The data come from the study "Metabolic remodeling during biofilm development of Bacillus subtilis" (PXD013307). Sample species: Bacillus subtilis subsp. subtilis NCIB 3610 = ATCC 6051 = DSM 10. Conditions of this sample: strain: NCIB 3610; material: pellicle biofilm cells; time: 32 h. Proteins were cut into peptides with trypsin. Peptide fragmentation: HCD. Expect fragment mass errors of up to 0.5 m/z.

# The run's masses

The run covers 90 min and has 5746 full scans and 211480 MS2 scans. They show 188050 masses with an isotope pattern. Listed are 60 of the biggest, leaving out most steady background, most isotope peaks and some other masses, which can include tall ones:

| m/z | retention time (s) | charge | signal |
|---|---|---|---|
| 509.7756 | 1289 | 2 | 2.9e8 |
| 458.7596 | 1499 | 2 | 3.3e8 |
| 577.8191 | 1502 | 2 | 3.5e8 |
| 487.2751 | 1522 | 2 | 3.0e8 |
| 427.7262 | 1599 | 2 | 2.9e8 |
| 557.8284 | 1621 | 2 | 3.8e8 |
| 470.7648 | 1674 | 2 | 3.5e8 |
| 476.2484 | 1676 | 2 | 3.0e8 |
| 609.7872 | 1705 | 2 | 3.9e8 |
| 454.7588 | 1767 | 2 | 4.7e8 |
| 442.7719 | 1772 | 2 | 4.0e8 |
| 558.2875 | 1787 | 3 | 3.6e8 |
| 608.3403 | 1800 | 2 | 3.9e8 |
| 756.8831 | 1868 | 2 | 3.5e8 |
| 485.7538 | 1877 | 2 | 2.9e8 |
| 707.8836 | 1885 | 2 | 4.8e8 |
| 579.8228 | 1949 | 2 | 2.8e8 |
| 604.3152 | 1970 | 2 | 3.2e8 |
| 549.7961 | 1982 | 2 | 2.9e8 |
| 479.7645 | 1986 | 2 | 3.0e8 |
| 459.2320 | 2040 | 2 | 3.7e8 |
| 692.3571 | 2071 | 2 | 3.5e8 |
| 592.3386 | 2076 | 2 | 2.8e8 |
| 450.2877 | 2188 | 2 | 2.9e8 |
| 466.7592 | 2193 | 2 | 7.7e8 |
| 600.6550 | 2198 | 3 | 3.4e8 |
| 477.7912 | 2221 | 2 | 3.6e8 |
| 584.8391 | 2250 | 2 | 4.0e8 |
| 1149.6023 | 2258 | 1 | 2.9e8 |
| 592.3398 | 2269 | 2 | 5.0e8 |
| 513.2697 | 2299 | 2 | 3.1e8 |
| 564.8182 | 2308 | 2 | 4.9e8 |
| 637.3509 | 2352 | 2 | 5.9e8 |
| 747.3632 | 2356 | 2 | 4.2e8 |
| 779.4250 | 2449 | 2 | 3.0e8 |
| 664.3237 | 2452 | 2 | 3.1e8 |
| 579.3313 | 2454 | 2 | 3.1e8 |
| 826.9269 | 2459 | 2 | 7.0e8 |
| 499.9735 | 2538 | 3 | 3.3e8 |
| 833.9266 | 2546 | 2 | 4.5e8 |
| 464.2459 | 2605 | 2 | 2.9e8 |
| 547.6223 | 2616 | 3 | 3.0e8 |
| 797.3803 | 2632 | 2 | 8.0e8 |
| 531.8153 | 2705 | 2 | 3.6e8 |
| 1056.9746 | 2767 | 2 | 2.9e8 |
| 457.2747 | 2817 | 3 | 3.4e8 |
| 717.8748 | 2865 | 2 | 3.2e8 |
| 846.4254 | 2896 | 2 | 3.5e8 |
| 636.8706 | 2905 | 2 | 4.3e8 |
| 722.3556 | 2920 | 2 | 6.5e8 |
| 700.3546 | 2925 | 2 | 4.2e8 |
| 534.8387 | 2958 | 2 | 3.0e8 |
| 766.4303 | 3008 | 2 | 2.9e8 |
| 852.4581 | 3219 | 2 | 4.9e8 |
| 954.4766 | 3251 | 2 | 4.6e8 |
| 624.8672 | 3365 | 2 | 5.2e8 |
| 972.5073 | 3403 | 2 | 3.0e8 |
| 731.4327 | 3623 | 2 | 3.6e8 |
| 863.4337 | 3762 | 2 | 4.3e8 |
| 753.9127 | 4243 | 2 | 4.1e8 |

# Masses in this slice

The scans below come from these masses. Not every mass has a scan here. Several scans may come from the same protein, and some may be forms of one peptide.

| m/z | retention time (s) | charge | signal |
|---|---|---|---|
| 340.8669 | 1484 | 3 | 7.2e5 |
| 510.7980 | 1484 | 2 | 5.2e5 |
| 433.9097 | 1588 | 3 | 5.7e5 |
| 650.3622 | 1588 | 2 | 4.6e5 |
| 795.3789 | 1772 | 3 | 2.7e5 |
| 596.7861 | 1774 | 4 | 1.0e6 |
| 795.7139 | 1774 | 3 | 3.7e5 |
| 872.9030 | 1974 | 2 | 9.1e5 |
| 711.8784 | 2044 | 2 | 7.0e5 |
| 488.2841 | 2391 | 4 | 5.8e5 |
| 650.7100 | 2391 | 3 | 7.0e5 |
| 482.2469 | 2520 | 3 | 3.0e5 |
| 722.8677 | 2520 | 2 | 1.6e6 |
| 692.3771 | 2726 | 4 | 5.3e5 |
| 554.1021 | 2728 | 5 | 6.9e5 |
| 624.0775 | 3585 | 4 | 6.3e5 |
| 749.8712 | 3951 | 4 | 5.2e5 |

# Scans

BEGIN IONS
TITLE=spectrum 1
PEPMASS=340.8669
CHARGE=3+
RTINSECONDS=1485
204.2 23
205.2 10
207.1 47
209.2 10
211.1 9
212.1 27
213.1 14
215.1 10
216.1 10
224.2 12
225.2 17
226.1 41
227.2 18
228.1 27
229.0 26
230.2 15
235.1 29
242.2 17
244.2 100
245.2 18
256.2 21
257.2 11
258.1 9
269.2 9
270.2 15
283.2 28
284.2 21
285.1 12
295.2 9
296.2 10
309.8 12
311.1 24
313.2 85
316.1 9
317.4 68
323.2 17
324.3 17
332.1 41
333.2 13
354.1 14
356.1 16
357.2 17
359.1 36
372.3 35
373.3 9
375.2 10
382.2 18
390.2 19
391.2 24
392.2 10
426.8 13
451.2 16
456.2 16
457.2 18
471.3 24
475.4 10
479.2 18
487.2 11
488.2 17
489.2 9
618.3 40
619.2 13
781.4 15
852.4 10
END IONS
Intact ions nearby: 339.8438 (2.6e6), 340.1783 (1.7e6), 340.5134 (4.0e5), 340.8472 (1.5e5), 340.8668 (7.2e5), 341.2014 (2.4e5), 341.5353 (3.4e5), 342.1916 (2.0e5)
Call: APAYFVKPK
Est. probability: 0.99
Could also be: n/a
Peak labels: {"y2": 244.2, "y8^3": 317.4, "y5^3": 207.1, "y2-18": 226.1, "y5": 618.3, "y3": 372.3, "a3": 212.1, "y4": 471.3, "y6^2": 391.2, "y6": 781.4, "y7^2": 426.8, "y5+i": 619.2, "y5^2": 309.8, "y7": 852.4, "y8^2": 475.4, "y3+i": 373.3}

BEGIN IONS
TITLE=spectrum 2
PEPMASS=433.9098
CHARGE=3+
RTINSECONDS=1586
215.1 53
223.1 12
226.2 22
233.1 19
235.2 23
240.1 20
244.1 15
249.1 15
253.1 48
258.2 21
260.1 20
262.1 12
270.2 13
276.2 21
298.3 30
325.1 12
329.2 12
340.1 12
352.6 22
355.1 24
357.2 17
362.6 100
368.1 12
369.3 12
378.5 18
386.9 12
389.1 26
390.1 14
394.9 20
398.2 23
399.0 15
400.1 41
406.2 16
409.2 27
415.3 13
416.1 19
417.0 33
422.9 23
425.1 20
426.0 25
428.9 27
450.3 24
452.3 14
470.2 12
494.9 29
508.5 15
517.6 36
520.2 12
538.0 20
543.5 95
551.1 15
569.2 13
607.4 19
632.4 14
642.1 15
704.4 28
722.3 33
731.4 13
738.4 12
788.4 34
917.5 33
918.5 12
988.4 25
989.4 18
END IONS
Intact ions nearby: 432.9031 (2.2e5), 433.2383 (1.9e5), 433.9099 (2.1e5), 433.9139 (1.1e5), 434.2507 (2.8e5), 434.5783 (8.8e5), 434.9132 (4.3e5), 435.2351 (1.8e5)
Call: LTPAEGVDKIEK
Est. probability: 0.99
Could also be: n/a
Peak labels: {"y10^3": 362.6, "y10^2": 543.5, "b2": 215.1, "y4": 517.6, "y7": 788.4, "y8": 917.5, "y9^2": 494.9, "y3": 389.1, "y9": 988.4, "y2": 276.2, "y7^2": 394.9, "y9+i": 989.4, "y5": 632.4, "b6": 569.2, "y6": 731.4, "y8+i": 918.5}

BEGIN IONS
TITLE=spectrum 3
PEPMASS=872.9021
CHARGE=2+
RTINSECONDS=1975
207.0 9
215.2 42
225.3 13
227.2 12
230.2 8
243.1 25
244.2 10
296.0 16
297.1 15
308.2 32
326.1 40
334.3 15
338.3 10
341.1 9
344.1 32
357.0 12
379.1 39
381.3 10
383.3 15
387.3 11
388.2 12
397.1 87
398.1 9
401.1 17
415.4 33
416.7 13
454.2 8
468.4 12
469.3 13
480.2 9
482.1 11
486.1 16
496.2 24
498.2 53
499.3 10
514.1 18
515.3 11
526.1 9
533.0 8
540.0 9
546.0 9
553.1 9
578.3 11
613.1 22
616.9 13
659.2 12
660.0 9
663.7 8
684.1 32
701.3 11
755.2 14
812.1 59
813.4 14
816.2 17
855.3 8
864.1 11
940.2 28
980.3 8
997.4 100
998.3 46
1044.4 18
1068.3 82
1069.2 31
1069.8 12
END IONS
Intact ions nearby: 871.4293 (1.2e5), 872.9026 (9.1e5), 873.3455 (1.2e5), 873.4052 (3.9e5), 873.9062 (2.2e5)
Call: ELTAVYAGQGAADC[+57.0215]YR
Est. probability: 0.99
Could also be: n/a
Peak labels: {"y9": 997.4, "b4-18": 397.1, "y10": 1068.3, "y7": 812.1, "y3": 498.2, "y9+i": 998.3, "a2": 215.2, "b3-18": 326.1, "b4": 415.4, "y5": 684.1, "b3": 344.1, "y10+i": 1069.2, "y8": 940.2, "b2": 243.1, "b5-18": 496.2, "y4": 613.1, "b11-17": 1044.4, "b5": 514.1, "a5": 486.1, "y6": 755.2, "b6-18": 659.2, "prec-18^2": 864.1, "y13^2": 701.3, "y2": 338.3, "b4-18+i": 398.1, "y9-17": 980.3}

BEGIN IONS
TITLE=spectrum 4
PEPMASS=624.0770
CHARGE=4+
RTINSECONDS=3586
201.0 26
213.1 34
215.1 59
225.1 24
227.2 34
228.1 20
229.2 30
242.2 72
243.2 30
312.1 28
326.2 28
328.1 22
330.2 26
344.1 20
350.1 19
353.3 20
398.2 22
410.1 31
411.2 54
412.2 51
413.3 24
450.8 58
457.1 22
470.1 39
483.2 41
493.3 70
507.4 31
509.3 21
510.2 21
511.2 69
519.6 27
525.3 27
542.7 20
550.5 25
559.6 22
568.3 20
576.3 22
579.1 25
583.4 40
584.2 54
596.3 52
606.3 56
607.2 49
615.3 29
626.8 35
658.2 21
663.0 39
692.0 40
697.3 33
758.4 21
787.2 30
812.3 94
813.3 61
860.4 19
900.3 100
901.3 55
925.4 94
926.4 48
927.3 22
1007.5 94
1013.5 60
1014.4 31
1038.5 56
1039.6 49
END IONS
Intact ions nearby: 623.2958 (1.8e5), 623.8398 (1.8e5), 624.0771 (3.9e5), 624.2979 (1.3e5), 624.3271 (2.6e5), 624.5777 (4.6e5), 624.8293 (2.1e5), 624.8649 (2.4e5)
Call: IEEREENIVETLLLDLNGHEK
Est. probability: 0.99
Could also be: n/a
Peak labels: {"b7": 900.3, "y7": 812.3, "y8": 925.4, "y7+i": 813.3, "b8": 1013.5, "a2": 215.1, "b7^2": 450.8, "y9": 1038.5, "b7+i": 901.3, "y5": 584.2, "y8+i": 926.4, "y4": 470.1, "y11^2": 626.8, "y6": 697.3, "b8+i": 1014.4, "b8^2": 507.4, "y9^2": 519.6, "b2-18": 225.1, "y10^2": 576.3, "b4-18": 510.2, "a3": 344.1}

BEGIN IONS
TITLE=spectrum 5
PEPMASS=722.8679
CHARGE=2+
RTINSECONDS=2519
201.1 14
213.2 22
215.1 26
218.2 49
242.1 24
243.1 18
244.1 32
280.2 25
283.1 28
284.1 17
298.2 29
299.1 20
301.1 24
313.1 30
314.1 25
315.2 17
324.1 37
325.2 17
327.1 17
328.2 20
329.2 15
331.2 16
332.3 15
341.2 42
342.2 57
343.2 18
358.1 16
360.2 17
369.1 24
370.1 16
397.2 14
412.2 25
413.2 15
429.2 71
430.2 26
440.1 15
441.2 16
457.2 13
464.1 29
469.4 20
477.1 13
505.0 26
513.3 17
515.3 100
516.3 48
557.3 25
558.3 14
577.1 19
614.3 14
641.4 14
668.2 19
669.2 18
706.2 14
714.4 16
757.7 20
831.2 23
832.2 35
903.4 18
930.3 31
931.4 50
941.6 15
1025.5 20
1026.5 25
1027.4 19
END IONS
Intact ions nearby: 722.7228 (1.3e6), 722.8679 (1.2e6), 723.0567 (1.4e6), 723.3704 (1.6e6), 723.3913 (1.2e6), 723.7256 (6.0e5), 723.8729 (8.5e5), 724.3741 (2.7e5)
Call: HGFYYYVPSLAK
Est. probability: 0.99
Could also be: n/a
Peak labels: {"y5": 515.3, "b3": 342.2, "y2": 218.2, "b3-18": 324.1, "b7": 930.3, "y3-18": 313.1, "b4": 505.0, "b6": 831.2, "b5": 668.2, "y3": 331.2, "y2-17": 201.1, "y6": 614.3, "a4": 477.1}

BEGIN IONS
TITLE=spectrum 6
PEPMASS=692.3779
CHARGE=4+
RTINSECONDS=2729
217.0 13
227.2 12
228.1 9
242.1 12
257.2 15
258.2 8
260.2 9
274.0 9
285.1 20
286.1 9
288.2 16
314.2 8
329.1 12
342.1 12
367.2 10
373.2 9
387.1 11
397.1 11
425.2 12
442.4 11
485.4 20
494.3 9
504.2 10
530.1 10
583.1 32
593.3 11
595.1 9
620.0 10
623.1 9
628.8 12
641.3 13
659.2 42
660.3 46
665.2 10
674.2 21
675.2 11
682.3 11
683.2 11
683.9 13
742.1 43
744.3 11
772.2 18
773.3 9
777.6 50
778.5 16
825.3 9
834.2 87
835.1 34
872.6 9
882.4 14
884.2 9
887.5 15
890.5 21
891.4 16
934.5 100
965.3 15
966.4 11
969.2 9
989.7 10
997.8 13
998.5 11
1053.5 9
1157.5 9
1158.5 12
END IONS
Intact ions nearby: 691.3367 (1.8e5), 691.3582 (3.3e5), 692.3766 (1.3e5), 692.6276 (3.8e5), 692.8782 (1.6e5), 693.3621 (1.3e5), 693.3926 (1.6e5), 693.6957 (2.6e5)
Call: HFSASEIQSLIAPRPHLSLVGVHDR
Est. probability: 0.99
Could also be: n/a
Peak labels: {"y15^2": 834.2, "y14^2": 777.6, "y13^2": 742.1, "b6": 659.2, "y5": 583.1, "y16^2": 890.5, "b2": 285.1, "b7": 772.2, "y8": 882.4, "y18^2": 997.8, "b4-18": 425.2, "y6": 682.3, "y6-17": 665.2, "b5": 530.1, "b9^2": 494.3, "b7+i": 773.3}

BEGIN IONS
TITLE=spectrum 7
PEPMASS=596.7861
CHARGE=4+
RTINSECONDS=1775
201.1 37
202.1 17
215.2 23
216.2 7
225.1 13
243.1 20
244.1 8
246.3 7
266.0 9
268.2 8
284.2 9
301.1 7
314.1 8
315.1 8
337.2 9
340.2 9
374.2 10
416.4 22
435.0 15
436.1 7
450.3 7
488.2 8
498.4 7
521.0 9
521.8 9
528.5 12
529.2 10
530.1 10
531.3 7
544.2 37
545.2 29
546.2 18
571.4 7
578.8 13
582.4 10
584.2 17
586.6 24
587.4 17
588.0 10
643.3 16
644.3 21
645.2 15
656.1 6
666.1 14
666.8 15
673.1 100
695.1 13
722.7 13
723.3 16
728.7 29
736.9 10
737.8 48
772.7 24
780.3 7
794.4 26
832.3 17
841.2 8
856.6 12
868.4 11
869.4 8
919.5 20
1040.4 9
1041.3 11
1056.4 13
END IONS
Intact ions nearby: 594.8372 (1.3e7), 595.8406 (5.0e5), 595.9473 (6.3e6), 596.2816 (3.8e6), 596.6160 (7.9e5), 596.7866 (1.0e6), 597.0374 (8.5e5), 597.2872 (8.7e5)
Call: KTEGPC[+57.0215]PAVLFQHSHGGQYDR
Est. probability: 0.99
Could also be: n/a
Peak labels: {"b6": 673.1, "b20^3": 737.8, "y13^2": 772.7, "y8": 919.5, "y7": 832.3, "y12^2": 723.3, "y9": 1056.4, "y6": 695.1, "y15^2": 856.6, "b6^2": 337.2, "b8": 841.2, "y15^3": 571.4}

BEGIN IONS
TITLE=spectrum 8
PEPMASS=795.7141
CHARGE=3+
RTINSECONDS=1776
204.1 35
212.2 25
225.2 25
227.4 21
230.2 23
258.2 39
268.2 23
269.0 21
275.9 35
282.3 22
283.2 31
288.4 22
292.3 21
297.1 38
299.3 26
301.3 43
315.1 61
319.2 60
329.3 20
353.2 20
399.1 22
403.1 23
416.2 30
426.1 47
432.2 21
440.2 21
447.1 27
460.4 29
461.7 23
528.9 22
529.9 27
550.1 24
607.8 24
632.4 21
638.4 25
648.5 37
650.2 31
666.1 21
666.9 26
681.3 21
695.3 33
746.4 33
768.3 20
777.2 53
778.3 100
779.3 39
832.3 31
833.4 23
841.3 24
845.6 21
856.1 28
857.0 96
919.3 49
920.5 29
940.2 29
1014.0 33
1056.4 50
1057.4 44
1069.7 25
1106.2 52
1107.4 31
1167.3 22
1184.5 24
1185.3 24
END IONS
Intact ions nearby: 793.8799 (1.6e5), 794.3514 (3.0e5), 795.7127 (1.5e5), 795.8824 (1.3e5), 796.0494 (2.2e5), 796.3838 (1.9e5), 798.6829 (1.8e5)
Call: KTEGPC[+57.0215]PAVLFQHSHGGQYDR at M+1
Est. probability: 0.95
Could also be: n/a
Peak labels: {"b14^2": 777.2, "y9": 1056.4, "y8": 919.3, "y6": 695.3, "y7": 832.3, "b4": 416.2, "y8+i": 920.5, "y8^2": 460.4, "y5": 638.4, "y10": 1184.5, "b8": 841.3, "b2": 230.2, "b4-17": 399.1, "y9^2": 528.9, "y11^2": 666.1, "b15^2": 845.6}

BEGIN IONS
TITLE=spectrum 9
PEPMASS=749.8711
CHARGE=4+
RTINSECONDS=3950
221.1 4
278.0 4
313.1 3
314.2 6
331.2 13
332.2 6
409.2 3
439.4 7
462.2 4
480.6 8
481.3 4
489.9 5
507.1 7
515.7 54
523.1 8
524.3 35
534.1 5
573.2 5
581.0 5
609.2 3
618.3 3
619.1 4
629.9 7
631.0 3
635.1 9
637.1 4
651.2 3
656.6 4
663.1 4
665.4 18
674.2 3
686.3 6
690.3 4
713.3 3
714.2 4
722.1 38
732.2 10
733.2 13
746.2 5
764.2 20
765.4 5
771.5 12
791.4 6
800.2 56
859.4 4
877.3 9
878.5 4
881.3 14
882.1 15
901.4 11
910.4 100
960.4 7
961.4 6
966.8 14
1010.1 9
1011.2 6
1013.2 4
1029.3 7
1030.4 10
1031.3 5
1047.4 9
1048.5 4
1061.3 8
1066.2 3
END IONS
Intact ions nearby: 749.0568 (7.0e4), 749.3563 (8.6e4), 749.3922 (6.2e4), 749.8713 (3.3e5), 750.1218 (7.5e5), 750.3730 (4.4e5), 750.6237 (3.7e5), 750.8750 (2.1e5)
Call: TPSFSDELTSLGYGVLAIDHWGFGDRR
Est. probability: 0.99
Could also be: n/a
Peak labels: {"y16^2": 910.4, "y14^2": 800.2, "y8^2": 515.7, "y12^2": 722.1, "b7": 764.2, "y11^2": 665.4, "y17^2": 966.8, "y15^2": 881.3, "y2": 331.2, "y13^2": 771.5, "y16-17^2 or y16-18^2": 901.4, "y8": 1030.4, "b10-18": 1047.4, "y18^2": 1010.1, "b8": 877.3, "b6": 635.1, "b9-18": 960.4, "y2-17": 314.2, "b7+i": 765.4, "y8+i": 1031.3, "y9^2": 573.2, "b8-18": 859.4, "b10-18+i": 1048.5, "b8+i": 878.5, "y6-17": 690.3, "y2-18": 313.1}

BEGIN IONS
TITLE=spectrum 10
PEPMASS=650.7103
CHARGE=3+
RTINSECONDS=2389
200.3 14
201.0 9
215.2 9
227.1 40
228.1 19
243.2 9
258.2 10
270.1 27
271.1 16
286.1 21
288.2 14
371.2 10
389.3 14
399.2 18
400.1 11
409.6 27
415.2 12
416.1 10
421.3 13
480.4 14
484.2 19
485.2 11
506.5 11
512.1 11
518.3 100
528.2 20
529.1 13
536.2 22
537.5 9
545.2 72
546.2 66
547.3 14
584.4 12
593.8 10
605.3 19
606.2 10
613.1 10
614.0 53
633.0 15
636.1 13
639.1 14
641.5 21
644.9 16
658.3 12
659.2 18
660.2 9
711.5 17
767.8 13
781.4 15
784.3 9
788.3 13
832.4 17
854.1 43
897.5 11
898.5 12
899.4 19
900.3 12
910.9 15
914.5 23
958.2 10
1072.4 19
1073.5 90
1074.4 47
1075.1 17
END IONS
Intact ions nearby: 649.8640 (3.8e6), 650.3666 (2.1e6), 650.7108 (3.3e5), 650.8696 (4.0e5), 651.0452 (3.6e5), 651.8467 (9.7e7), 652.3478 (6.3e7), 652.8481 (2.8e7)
Call: LLGDLPDRRPISVETLR
Est. probability: 0.85
Could also be: something else 0.15
Peak labels: {"y4": 518.3, "y10^2": 614.0, "b2": 227.1, "y2-18": 270.1, "y8": 914.5, "b4": 399.2, "prec-18^3": 644.9, "b14^2": 781.4, "y2": 288.2, "y3": 389.3, "y3-18 or a4": 371.2}

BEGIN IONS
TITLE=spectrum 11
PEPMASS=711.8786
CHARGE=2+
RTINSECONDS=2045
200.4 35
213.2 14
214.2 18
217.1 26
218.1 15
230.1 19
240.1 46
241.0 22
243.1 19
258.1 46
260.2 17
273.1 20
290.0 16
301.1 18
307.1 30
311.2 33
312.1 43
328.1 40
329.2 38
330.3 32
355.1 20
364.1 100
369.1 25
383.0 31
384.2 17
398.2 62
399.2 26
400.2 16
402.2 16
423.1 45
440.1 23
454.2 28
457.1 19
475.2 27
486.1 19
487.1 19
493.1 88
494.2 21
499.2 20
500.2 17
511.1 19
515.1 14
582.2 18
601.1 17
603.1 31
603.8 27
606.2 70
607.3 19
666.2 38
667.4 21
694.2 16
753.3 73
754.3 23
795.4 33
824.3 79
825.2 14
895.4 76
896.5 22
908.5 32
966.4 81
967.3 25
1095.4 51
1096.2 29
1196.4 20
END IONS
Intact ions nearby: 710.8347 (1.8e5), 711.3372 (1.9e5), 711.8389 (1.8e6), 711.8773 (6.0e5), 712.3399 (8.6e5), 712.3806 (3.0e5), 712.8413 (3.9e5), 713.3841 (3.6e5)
Call: GKSELIEGADYLK
Est. probability: 0.90
Could also be: n/a
Peak labels: {"y7^2": 398.2, "y3": 423.1, "y6": 666.2, "y7": 795.4, "y8": 908.5, "b3": 273.1, "y9^2": 511.1, "a5": 487.1, "y2-17": 243.1, "y2": 260.2, "b4": 402.2, "b5": 515.1}

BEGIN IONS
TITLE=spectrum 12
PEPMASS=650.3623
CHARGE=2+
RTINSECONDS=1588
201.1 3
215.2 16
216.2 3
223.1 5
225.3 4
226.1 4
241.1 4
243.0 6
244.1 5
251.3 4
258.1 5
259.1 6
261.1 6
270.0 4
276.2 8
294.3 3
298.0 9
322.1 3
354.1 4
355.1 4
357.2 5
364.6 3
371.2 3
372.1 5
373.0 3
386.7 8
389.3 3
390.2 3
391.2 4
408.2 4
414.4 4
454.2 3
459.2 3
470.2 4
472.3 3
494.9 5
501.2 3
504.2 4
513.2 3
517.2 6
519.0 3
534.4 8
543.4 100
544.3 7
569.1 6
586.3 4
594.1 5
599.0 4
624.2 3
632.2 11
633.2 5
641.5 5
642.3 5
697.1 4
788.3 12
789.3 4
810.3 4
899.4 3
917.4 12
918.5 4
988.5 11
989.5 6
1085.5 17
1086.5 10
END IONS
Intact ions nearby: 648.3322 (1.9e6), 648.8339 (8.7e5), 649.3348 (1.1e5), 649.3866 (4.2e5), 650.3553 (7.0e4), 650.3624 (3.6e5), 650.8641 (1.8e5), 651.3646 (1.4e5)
Same neutral mass as scan 2, at another charge and at about the same time. The peaks in common include that scan's y2, y3, y4, y5, y7, y8, y9 and y10^2.
Call: LTPAEGVDKIEK
Est. probability: 0.99
Could also be: n/a
Peak labels: {"y10^2": 543.4, "y10": 1085.5, "b2": 215.2, "y8": 917.4, "y7": 788.3, "y9": 988.5, "y5": 632.2, "y10+i": 1086.5, "y10-18^2": 534.4, "y2": 276.2, "y2-17": 259.1, "y4": 517.2, "y9+i": 989.5, "y3-17": 372.1, "y5+i": 633.2, "y2-18": 258.1, "a4": 355.1, "y8+i": 918.5, "y7+i": 789.3, "y8^2": 459.2, "y3": 389.3, "y3-18": 371.2, "y8-18": 899.4}

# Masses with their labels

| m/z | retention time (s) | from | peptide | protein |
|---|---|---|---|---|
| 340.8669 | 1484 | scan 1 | APAYFVKPK | ytaP |
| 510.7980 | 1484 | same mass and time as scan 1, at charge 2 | APAYFVKPK | ytaP |
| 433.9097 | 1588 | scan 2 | LTPAEGVDKIEK | ytaP |
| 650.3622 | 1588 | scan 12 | LTPAEGVDKIEK | ytaP |
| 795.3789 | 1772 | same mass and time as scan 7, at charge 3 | KTEGPC[+57.0215]PAVLFQHSHGGQYDR | ytaP |
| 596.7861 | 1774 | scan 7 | KTEGPC[+57.0215]PAVLFQHSHGGQYDR | ytaP |
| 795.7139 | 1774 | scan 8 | KTEGPC[+57.0215]PAVLFQHSHGGQYDR at M+1 | ytaP |
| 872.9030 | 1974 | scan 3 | ELTAVYAGQGAADC[+57.0215]YR | ytaP |
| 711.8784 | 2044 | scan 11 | GKSELIEGADYLK | ytaP |
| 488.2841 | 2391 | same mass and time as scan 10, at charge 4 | LLGDLPDRRPISVETLR | ytaP |
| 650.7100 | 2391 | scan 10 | LLGDLPDRRPISVETLR | ytaP |
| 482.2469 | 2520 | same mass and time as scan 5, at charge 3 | HGFYYYVPSLAK | ytaP |
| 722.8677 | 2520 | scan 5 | HGFYYYVPSLAK | ytaP |
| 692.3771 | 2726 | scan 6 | HFSASEIQSLIAPRPHLSLVGVHDR | ytaP |
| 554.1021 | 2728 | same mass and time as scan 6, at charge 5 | HFSASEIQSLIAPRPHLSLVGVHDR | ytaP |
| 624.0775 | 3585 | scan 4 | IEEREENIVETLLLDLNGHEK | ytaP |
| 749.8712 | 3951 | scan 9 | TPSFSDELTSLGYGVLAIDHWGFGDRR | ytaP |

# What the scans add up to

- Scans 1, 2, 3, 4, 5, 6, 7, 8, 9, 10, 11 and 12: 10 peptides of Putative hydrolase YtaP (ytaP, O34973). These scans cover residues 12-119 and 209-273 of its 299 residues.